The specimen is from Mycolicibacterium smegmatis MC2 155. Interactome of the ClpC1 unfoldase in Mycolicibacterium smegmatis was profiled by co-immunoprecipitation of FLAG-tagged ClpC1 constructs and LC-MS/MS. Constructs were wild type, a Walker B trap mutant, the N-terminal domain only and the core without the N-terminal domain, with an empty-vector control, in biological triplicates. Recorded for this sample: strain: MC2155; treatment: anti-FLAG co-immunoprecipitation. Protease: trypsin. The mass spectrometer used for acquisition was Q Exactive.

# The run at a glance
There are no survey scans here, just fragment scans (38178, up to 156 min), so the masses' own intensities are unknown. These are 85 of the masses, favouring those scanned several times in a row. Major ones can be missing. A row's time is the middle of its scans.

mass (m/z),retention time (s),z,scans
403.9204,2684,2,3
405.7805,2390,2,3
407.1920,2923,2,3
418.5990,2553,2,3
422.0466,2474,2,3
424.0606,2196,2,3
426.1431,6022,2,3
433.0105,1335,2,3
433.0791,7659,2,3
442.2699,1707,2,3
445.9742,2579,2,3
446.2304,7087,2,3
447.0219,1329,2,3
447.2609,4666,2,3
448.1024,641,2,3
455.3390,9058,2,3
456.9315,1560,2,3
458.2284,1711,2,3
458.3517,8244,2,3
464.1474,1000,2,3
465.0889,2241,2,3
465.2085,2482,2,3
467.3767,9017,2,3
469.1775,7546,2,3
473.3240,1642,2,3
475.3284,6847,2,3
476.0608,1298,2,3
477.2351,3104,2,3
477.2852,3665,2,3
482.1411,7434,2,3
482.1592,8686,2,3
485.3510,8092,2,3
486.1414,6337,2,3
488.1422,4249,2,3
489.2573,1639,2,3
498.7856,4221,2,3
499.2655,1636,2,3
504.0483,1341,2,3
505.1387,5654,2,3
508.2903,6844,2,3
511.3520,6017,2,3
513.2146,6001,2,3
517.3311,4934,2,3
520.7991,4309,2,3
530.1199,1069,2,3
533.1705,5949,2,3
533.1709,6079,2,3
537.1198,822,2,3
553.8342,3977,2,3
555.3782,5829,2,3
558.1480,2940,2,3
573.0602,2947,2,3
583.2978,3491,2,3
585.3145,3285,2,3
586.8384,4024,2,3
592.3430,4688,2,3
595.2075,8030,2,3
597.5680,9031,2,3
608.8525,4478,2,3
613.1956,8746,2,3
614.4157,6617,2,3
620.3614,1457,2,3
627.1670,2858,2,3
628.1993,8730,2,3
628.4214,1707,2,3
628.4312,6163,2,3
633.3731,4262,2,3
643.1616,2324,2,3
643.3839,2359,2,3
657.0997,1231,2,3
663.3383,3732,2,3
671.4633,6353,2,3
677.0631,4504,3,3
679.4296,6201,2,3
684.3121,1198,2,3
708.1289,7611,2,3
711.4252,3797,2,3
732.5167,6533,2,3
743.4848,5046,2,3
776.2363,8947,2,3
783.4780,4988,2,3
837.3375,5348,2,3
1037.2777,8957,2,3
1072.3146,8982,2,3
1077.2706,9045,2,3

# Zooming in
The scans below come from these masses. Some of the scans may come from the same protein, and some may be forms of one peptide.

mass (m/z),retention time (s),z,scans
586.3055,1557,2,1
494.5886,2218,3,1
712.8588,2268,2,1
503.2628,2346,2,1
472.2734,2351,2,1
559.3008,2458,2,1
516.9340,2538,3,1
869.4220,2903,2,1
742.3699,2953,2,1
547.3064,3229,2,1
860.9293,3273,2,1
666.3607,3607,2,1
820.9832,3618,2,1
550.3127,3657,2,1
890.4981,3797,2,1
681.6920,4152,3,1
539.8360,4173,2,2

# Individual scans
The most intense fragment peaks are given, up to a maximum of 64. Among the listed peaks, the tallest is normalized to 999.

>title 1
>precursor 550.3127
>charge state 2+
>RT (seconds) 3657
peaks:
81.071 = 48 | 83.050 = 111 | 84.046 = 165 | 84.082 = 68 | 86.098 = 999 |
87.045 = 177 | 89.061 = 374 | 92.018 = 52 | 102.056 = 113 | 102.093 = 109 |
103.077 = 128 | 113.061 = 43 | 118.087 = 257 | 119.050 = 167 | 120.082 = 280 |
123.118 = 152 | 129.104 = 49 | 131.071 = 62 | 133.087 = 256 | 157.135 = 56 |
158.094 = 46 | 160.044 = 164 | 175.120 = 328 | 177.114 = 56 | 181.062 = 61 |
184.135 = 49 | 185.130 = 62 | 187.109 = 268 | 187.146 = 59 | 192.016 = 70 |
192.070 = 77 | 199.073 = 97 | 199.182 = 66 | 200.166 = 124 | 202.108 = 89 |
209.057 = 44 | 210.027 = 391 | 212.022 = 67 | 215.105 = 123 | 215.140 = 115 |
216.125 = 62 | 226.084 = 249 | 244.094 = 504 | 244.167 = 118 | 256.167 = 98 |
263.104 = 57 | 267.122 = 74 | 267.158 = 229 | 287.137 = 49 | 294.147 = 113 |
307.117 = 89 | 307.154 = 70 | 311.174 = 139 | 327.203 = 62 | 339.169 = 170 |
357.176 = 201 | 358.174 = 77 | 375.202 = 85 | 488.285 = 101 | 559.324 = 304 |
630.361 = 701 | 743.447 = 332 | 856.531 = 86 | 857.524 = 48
Proposed peptides:
* ENLLAALAER - 99%
Source protein: Magnesium chelatase (MSMEG_5512, A0R3L1)
Ions assigned:
imm(E-H2O)	84.046
imm(L/I)	86.098
a1	102.056
LA-CO internal	157.135
y1-NH3	158.094
y1	175.120
LA internal	185.130
b2-H2O	226.084
b2	244.094
LAA internal	256.167
y2-NH3	287.137
AALA internal	327.203
b3-H2O	339.169
b3	357.176
y3-NH3	358.174
y3	375.202
y4	488.285
y5	559.324
y6	630.361
y7	743.447
y8	856.531

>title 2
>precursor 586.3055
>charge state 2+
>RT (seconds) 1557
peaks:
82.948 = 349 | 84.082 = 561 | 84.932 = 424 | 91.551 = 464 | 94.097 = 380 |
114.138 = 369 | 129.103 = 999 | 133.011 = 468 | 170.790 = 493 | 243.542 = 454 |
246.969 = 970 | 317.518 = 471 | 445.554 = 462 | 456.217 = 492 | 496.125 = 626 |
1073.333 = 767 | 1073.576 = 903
Proposed peptides:
* KLADADAMHAK with an M+1 precursor - 45%
Source protein: ATP synthase subunit b-delta (atpFH, A0R203), if the peptide is right
Ions assigned:
imm(K-NH3)	84.082
y1-H2O	129.103

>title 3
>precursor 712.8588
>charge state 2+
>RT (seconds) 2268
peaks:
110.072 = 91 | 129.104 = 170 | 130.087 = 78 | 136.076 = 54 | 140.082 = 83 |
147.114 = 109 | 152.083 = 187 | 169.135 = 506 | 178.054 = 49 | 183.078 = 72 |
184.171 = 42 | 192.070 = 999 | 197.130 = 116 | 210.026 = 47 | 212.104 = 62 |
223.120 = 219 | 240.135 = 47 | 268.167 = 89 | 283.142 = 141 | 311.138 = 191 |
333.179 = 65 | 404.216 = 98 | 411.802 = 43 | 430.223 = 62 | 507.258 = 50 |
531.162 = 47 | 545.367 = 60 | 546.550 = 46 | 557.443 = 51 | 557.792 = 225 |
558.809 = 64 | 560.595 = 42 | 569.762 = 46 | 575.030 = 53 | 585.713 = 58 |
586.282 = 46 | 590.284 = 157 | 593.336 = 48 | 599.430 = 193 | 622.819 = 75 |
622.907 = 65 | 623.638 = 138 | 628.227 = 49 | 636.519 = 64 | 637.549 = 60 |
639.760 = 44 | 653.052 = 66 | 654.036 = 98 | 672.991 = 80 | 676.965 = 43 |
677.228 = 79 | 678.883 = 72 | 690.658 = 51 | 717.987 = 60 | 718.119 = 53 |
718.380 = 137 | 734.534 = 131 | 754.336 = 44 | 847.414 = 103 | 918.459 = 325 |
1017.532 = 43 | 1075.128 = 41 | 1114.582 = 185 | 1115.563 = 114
Proposed peptides:
* (-17.03)-QAGAPVAEKGEAGEK - 99%
Source protein: Transcription termination factor Rho (rho, I7G6F1)
Ions assigned:
y1-H2O	129.104
y1-NH3	130.087
y1	147.114
b2	183.078
a3	212.104
APV internal	268.167
a4	283.142
b4	311.138
y3	333.179
y4	404.216
b6	507.258
y11 2+	557.792
y6	590.284
y7	718.380
y8	847.414
y9	918.459
y10	1017.532
y11	1114.582

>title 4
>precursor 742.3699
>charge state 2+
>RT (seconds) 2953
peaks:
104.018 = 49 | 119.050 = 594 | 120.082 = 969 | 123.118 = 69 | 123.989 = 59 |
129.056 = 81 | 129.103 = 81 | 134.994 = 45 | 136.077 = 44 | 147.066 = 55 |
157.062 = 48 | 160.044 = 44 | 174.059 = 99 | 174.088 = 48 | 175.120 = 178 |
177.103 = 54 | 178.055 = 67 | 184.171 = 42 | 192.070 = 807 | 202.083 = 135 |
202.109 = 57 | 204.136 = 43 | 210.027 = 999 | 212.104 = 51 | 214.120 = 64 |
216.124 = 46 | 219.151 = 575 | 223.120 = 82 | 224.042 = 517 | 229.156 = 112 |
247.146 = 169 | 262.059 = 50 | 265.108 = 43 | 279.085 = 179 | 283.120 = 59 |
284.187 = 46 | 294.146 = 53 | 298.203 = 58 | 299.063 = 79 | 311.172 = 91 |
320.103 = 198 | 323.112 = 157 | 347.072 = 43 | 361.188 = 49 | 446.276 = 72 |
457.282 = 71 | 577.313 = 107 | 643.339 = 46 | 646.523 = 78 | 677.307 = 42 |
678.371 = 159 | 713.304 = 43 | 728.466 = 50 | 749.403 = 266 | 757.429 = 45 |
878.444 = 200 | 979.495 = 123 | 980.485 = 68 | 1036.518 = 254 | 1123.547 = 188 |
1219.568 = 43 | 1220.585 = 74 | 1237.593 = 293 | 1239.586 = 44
Proposed peptides:
* FVNSGTEATMSAIR - 99%
Source protein: Glutamate-1-semialdehyde 2,1-aminomutase (hemL, A0QR33)
Ions assigned:
imm(F)	120.082
y1	175.120
a2	219.151
b2	247.146
b3	361.188
y4	446.276
y5	577.313
y6	678.371
y7	749.403
y8	878.444
y9	979.495
y10	1036.518
y11	1123.547
y12	1237.593

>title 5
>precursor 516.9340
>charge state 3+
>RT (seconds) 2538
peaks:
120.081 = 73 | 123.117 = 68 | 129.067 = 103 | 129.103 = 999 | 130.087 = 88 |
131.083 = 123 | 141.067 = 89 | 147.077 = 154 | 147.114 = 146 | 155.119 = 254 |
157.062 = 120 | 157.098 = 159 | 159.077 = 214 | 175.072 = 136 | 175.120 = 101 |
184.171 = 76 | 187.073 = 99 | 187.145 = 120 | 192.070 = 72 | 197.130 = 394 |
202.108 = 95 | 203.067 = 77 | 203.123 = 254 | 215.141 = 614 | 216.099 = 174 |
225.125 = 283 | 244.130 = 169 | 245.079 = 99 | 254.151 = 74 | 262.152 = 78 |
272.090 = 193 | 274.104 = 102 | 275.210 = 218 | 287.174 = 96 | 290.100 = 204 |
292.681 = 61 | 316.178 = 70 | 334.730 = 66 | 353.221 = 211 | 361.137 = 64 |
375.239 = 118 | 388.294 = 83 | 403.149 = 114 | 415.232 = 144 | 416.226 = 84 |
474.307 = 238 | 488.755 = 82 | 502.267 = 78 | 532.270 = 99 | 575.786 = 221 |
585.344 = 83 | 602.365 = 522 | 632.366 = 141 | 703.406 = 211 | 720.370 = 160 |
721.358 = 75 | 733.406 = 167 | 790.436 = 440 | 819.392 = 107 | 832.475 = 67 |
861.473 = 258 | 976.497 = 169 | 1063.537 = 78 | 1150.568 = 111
Proposed peptides:
* ELGVSSDASADEIKK - 99%
Source protein: Chaperone protein DnaJ (dnaJ, A0QQD0)
Ions assigned:
y1-H2O	129.103
y1-NH3	130.087
y1	147.114
a2	215.141
b2-H2O	225.125
GVS internal	244.130
SSD-H2O internal	272.090
SDA internal	274.104
y2	275.210
SSD internal	290.100
SSDA internal	361.137
y3	388.294
SADE internal	403.149
y9 2+	488.755
y10 2+	532.270
y11 2+	575.786
y5	632.366
y6	703.406
y7	790.436
y8	861.473
y9	976.497
y10	1063.537
y11	1150.568

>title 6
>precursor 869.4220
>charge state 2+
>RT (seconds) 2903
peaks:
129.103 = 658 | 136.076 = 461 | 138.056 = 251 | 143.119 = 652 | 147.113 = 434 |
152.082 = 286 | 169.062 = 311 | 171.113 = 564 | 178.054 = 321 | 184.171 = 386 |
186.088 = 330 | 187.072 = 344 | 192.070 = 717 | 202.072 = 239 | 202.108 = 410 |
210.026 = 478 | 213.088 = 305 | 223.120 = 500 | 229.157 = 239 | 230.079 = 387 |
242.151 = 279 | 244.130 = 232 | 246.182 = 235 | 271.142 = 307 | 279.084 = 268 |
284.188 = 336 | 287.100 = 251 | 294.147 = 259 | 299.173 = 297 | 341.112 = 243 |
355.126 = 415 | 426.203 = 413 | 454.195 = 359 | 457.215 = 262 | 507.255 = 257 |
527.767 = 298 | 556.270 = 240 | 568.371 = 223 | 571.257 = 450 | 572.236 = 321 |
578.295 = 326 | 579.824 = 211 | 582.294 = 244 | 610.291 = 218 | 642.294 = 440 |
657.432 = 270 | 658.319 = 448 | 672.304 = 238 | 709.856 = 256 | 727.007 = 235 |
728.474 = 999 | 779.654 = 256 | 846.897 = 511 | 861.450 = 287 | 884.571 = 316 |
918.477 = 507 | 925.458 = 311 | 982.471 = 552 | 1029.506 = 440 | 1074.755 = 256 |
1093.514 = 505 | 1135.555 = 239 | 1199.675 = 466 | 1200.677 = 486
Proposed peptides:
* GLANDGVQGPSVANYM(+15.99)K with an M+1 precursor - 85%
* GLAN(+0.98)DGVQGPSVANYM(+15.99)K - 15%
Source protein: Extracellular ligand-binding receptor (MSMEI_3164, I7G1I1)
Ions assigned under the best match:
y1-H2O	129.103
imm(Y)	136.076
a2	143.119
y1	147.113
b2	171.113
b3	242.151
NDG internal	287.100
y2	294.147
LAN internal	299.173
b5-NH3	454.195
y3	457.215
y4-CH4SO	507.255
y4	571.257
y5-CH4SO	578.295
b7-NH3	610.291
y5	642.294
y8-CH4SO	861.450
y9-CH4SO	918.477
y9	982.471

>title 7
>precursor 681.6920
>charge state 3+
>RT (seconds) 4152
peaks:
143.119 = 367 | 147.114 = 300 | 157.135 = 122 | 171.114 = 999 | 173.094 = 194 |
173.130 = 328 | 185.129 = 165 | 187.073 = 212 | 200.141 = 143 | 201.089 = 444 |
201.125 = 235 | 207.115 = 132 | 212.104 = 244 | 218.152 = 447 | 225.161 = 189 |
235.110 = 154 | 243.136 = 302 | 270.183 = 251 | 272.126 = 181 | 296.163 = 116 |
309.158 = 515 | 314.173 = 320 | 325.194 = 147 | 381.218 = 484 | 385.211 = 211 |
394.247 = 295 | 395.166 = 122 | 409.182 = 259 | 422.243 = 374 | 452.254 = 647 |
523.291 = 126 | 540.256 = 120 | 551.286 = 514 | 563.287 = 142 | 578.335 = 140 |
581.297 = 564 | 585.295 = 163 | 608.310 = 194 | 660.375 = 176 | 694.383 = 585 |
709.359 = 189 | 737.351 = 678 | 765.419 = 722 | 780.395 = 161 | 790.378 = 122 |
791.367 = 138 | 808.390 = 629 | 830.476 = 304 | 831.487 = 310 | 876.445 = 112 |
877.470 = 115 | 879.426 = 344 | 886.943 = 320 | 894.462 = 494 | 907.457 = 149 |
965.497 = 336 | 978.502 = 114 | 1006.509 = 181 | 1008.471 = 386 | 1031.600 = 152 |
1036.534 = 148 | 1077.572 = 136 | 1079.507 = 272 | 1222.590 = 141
Proposed peptides:
* VAVPPNLEGEAAEALEAYAK with an M+1 precursor - 99%
Source protein: Chaperone protein DnaJ (dnaJ, A0QQD0)
Ions assigned:
a2	143.119
y1	147.114
AL-CO internal	157.135
b2	171.114
EA-CO internal	173.094
AL internal	185.129
EG internal	187.073
y2-H2O	200.141
EA internal	201.089
y2-NH3	201.125
AY-CO internal	207.115
PN internal	212.104
y2	218.152
AY internal	235.110
LE internal	243.136
b3	270.183
EAA internal	272.126
EAL-H2O internal	296.163
PPN internal	309.158
EAL internal	314.173
y3	381.218
AEAL internal	385.211
PPNL internal	422.243
y4	452.254
PPNLE internal	551.286
y5-H2O	563.287
b6	578.335
y5	581.297
PPNLEG internal	608.310
y6	694.383
y7	765.419
y8-H2O	876.445
y17 2+	886.943
y8	894.462
y9	965.497
y10	1036.534
b11	1077.572
y12	1222.590

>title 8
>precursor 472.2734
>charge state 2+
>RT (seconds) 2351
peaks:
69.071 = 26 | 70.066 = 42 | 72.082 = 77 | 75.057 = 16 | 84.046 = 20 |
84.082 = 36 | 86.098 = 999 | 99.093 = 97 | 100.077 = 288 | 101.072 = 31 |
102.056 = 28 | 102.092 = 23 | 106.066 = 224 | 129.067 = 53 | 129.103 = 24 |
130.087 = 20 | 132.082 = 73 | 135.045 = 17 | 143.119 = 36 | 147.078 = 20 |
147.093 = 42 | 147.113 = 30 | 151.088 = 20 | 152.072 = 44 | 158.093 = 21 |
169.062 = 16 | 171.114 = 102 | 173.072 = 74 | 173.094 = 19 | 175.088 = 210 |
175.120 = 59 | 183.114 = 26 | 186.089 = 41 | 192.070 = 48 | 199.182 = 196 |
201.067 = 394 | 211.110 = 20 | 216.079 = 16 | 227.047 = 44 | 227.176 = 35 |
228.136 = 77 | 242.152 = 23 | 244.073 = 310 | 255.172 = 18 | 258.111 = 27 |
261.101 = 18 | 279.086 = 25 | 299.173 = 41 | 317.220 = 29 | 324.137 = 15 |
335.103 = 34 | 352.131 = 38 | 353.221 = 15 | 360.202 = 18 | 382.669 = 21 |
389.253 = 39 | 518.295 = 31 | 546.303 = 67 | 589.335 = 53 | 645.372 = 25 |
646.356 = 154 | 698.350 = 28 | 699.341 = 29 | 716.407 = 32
Proposed peptides:
* LNAVSVGQR - 98%
Source protein: Magnesium chelatase (MSMEG_5512, A0R3L1)
Ions assigned:
imm(V)	72.082
imm(Q-NH3)	84.046
imm(L/I)	86.098
imm(Q)	101.072
y1-NH3	158.093
y1	175.120
b2-NH3	211.110
b2	228.136
b3	299.173
y3	360.202
y5	546.303
y6	645.372
y7	716.407

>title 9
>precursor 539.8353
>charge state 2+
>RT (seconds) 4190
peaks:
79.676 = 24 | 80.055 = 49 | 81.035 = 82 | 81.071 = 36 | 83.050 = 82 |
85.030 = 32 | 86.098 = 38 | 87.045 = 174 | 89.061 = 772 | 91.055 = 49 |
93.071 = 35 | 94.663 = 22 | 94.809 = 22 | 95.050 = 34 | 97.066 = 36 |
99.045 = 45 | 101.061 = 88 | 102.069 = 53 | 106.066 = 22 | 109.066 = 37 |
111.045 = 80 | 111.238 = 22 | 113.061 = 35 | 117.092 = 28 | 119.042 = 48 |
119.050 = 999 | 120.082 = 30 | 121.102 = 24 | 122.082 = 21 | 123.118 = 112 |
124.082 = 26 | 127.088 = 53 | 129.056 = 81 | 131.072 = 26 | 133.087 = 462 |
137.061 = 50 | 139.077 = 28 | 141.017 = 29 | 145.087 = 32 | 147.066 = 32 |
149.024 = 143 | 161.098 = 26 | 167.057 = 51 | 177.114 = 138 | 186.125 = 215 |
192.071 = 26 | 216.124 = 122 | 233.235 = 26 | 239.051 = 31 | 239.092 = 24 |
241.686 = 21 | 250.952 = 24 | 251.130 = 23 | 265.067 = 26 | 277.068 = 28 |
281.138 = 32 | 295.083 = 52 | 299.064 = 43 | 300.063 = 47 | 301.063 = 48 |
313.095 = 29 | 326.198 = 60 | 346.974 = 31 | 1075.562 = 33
Proposed peptides: no peptide assigned

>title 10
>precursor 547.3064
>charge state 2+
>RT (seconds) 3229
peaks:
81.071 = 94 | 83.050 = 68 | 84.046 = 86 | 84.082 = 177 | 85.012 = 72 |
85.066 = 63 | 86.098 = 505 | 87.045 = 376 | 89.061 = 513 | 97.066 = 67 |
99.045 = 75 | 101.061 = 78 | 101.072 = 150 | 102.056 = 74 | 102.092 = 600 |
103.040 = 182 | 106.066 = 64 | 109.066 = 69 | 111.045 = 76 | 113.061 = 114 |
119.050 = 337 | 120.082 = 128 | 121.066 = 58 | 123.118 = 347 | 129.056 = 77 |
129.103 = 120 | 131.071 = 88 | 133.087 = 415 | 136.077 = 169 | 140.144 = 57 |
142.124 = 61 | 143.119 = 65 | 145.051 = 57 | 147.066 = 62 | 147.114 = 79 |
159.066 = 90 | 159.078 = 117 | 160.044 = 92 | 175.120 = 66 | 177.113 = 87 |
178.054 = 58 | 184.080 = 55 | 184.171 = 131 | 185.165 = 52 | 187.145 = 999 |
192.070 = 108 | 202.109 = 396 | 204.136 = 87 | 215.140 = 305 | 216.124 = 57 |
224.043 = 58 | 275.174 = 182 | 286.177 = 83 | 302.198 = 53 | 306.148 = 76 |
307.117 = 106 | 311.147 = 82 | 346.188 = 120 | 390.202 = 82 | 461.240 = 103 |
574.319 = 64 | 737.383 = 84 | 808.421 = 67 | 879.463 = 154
Proposed peptides:
* TLAAYLADAGK - 90%
Source protein: Hydrolase (MSMEG_0806, A0QQM2)
Ions assigned:
imm(K-NH3)	84.082
imm(L/I)	86.098
y1-H2O	129.103
imm(Y)	136.077
y1	147.114
a2	187.145
y2	204.136
b2	215.140
y3	275.174
b3	286.177
AAY internal	306.148
y4	390.202
y5	461.240
y6	574.319
y7	737.383
y8	808.421
y9	879.463

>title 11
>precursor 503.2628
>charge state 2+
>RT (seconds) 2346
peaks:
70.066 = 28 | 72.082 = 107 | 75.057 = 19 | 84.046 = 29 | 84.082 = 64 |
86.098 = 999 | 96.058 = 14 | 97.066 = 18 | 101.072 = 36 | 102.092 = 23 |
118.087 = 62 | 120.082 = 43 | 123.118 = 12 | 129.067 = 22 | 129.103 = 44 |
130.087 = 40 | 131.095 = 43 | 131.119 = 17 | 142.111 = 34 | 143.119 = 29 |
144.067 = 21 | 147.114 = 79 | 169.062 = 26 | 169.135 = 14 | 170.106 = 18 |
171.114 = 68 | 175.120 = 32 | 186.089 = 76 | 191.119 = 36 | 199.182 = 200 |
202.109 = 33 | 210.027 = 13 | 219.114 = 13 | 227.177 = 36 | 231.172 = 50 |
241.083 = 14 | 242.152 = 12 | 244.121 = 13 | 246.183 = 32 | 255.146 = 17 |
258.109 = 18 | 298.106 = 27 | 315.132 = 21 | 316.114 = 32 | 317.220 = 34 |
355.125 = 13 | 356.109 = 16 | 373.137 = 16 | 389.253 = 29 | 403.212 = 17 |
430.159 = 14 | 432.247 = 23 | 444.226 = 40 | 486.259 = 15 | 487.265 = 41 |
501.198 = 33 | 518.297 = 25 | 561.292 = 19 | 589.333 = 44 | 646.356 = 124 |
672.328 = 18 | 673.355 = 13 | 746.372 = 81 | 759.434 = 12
Proposed peptides:
* AFNSVGGTPR - 40%
Source protein: Glutamate-1-semialdehyde 2,1-aminomutase (hemL, A0QR33), if the peptide is right
Ions assigned:
imm(P)	70.066
imm(V)	72.082
imm(F)	120.082
y1	175.120
a2	191.119
b2	219.114
y2-NH3	255.146
y5	487.265
y7	673.355

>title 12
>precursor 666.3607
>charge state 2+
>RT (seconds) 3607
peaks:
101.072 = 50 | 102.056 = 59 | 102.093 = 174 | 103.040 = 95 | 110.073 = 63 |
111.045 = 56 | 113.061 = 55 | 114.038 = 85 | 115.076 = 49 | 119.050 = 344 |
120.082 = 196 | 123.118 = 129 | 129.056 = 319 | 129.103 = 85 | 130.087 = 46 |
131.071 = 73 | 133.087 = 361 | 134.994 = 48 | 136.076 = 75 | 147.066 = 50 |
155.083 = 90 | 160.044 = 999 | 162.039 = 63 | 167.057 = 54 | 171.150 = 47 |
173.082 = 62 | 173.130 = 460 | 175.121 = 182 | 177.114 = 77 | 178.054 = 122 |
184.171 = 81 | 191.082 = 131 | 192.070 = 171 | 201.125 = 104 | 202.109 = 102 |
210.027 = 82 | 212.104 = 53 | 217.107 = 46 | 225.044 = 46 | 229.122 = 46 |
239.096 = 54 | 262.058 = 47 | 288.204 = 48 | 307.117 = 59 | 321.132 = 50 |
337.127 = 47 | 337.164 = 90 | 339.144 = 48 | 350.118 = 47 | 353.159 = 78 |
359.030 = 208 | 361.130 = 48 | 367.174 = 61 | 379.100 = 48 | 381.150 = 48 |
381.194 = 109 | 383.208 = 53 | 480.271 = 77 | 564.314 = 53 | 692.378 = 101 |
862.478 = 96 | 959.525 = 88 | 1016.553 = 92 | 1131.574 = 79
Proposed peptides:
* SLDGPGLQEFIR - 90%
Source protein: von Willebrand factor, type A (MSMEI_3556, I7GBT4)
Ions assigned:
imm(Q)	101.072
imm(E)	102.056
imm(F)	120.082
a2	173.130
y1	175.121
b2	201.125
GPG internal	212.104
y2	288.204
y8 2+	480.271
y4	564.314
y5	692.378
y7	862.478
y8	959.525
y9	1016.553
y10	1131.574

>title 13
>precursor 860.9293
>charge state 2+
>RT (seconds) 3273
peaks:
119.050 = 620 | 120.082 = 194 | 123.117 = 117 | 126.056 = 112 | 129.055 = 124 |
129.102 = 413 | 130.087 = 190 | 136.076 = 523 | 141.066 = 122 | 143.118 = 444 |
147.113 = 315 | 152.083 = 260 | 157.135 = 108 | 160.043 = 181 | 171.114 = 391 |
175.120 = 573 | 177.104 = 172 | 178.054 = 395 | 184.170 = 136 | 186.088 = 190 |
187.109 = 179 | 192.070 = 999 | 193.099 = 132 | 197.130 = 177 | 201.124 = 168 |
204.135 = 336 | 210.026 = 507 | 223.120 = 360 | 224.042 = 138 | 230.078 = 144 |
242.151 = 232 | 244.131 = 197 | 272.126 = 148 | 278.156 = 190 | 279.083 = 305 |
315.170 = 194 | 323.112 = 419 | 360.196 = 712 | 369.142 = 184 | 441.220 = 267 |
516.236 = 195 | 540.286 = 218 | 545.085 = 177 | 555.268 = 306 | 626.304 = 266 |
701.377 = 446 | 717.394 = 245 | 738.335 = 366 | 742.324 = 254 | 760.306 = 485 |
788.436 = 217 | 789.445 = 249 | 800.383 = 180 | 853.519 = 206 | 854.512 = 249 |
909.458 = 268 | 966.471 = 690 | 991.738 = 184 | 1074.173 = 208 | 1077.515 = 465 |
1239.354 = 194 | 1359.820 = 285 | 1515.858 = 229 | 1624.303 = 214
Proposed peptides:
* GLANDGVQGPSVANYMK - 99%
Source protein: Extracellular ligand-binding receptor (MSMEI_3164, I7G1I1)
Ions assigned:
y1-H2O	129.102
y1-NH3	130.087
imm(Y)	136.076
a2	143.118
y1	147.113
b2	171.114
b3	242.151
DGV internal	272.126
y2	278.156
y3	441.220
y4	555.268
y5	626.304
b8-NH3	738.335
b10	909.458
y9	966.471
y10-NH3	1077.515

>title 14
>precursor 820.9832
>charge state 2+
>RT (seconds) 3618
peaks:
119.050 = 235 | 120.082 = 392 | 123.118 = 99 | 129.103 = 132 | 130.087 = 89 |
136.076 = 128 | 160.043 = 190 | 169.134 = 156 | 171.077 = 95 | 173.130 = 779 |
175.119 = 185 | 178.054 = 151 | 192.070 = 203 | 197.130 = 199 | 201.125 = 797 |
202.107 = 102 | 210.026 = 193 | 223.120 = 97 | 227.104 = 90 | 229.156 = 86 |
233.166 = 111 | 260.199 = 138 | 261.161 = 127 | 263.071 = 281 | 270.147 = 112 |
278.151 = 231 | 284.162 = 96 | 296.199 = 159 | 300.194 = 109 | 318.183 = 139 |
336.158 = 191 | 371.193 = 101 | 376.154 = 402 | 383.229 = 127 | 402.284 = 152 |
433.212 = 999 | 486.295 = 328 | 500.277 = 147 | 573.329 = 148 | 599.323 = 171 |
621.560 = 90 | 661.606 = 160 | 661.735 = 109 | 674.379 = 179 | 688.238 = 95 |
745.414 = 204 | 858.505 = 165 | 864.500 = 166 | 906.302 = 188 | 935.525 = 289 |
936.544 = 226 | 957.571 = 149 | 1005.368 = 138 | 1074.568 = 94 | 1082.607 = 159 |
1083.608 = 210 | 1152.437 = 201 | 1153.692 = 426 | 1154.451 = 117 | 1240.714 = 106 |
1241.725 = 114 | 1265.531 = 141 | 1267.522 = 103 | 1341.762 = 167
Proposed peptides:
* SLVTSPVVLATSPELK - 99%
Source protein: von Willebrand factor, type A (MSMEI_3556, I7GBT4)
Ions assigned:
y1-H2O	129.103
y1-NH3	130.087
a2	173.130
b2	201.125
y2	260.199
SPV internal	284.162
PVV internal	296.199
b3	300.194
b4-H2O	383.229
y4	486.295
y5	573.329
y6	674.379
y7	745.414
y8	858.505
y9	957.571
y11	1153.692
y12	1240.714
y12 isotope	1241.725
y13	1341.762

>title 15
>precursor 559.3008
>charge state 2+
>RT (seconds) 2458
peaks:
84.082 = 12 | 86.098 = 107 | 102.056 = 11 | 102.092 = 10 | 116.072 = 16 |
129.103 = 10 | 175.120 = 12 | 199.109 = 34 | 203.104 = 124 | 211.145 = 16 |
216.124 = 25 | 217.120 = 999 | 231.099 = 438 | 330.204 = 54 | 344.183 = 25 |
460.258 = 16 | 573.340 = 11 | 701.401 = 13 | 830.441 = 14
Proposed peptides:
* STVEQLSPTR - 90%
Source protein: Trigger factor (tig, A0R199)
Ions assigned:
imm(L/I)	86.098
imm(E)	102.056
y1	175.120
y4	460.258
y5	573.340
y6	701.401
y7	830.441

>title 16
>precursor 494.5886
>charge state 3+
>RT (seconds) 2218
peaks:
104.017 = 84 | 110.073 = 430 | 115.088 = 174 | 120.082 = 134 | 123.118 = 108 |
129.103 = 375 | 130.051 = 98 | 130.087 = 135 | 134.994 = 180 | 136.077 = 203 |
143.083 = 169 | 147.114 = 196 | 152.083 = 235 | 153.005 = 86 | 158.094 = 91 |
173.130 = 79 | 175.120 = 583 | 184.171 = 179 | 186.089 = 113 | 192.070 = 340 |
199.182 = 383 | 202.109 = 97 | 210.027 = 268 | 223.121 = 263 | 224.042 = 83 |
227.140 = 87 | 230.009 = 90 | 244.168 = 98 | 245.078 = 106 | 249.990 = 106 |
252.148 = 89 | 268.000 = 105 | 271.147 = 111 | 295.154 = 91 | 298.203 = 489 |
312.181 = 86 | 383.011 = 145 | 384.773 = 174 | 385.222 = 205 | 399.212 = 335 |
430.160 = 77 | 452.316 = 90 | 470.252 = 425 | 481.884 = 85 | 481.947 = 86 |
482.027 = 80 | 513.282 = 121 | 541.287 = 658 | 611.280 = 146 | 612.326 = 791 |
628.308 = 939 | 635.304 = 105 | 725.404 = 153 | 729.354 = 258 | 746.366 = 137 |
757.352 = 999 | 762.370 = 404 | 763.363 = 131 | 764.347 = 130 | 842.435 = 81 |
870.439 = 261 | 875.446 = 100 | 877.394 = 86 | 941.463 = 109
Proposed peptides:
* RVEQDELAAASHR - 99%
Source protein: 3-ketoacyl-CoA thiolase (MSMEG_0373, A0QPE8)
Ions assigned:
imm(H)	110.073
AA-CO internal	115.088
b2-NH3 2+	120.082
AA internal	143.083
y1-NH3	158.094
y1	175.120
DE internal	245.078
y5 2+	271.147
y2-NH3	295.154
y2	312.181
b3	385.222
y3	399.212
y4	470.252
b4	513.282
y5	541.287
b5-NH3	611.280
y6	612.326
b5	628.308
y7	725.404
a6	729.354
b6	757.352
b7	870.439
b8	941.463

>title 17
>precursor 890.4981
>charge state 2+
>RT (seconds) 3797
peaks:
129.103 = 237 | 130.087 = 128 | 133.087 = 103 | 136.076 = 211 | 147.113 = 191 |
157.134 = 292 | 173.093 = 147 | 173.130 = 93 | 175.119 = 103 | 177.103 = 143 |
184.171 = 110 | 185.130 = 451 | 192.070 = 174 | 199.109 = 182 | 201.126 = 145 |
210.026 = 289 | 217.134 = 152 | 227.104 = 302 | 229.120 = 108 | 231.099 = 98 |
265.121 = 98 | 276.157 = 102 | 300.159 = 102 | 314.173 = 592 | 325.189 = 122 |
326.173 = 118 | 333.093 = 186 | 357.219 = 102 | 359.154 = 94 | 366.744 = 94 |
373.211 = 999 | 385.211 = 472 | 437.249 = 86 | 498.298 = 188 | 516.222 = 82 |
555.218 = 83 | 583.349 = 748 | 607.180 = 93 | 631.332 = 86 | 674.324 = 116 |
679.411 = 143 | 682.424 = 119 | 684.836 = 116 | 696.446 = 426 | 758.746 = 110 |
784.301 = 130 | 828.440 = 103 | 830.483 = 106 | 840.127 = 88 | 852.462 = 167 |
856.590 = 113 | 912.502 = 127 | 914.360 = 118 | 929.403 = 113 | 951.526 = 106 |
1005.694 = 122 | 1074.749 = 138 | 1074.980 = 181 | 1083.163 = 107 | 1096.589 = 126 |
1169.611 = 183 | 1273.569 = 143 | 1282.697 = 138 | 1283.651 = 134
Proposed peptides:
* AIEALLEQTEVPLPEK - 99%
Source protein: Trigger factor (tig, A0R199)
Ions assigned:
y1-H2O	129.103
y1-NH3	130.087
y1	147.113
a2	157.134
b2	185.130
PE-CO internal	199.109
EV-CO internal	201.126
PE internal	227.104
EV internal	229.120
TE internal	231.099
y2	276.157
b3	314.173
EVP internal	326.173
y3	373.211
b4	385.211
b5	498.298
y5	583.349
y6	682.424
y8	912.502
b9-H2O	951.526
y10	1169.611
y11	1282.697

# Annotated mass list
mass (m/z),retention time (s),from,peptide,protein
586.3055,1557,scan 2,KLADADAMHAK with an M+1 precursor (only a guess),"atpFH, if the peptide is right"
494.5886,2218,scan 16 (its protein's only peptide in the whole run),RVEQDELAAASHR,3-ketoacyl-CoA thiolase (A0QPE8) (rests on one peptide)
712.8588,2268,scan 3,(-17.03)-QAGAPVAEKGEAGEK,rho
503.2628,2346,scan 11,AFNSVGGTPR (only a guess),"hemL, if the peptide is right"
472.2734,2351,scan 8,LNAVSVGQR,Magnesium chelatase (A0R3L1)
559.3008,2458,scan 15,STVEQLSPTR,tig
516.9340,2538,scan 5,ELGVSSDASADEIKK,dnaJ
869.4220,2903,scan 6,GLANDGVQGPSVANYM(+15.99)K with an M+1 precursor,Extracellular ligand-binding receptor (I7G1I1)
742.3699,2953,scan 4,FVNSGTEATMSAIR,hemL
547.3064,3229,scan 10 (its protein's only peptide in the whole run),TLAAYLADAGK,Hydrolase (A0QQM2) (rests on one peptide)
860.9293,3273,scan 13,GLANDGVQGPSVANYMK,Extracellular ligand-binding receptor (I7G1I1)
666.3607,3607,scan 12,SLDGPGLQEFIR,"von Willebrand factor, type A (I7GBT4)"
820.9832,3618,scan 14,SLVTSPVVLATSPELK,"von Willebrand factor, type A (I7GBT4)"
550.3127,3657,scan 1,ENLLAALAER,Magnesium chelatase (A0R3L1)
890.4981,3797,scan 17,AIEALLEQTEVPLPEK,tig
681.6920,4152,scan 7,VAVPPNLEGEAAEALEAYAK with an M+1 precursor,dnaJ
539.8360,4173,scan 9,unknown,-

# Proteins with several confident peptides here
- Scans 1 and 8: 2 peptides of Magnesium chelatase (MSMEG_5512, A0R3L1). These scans cover residues 31-40 and 424-432 of its 461 residues.
- Scans 5 and 7: 2 peptides of Chaperone protein DnaJ (dnaJ, A0QQD0). These scans cover residues 14-28 and 354-373 of its 390 residues.
- Scans 12 and 14: 2 peptides of von Willebrand factor, type A (MSMEI_3556, I7GBT4). These scans cover residues 333-348 and 695-706 of its 762 residues.
- Scans 15 and 17: 2 peptides of Trigger factor (tig, A0R199). These scans cover residues 3-12 and 286-301 of its 469 residues.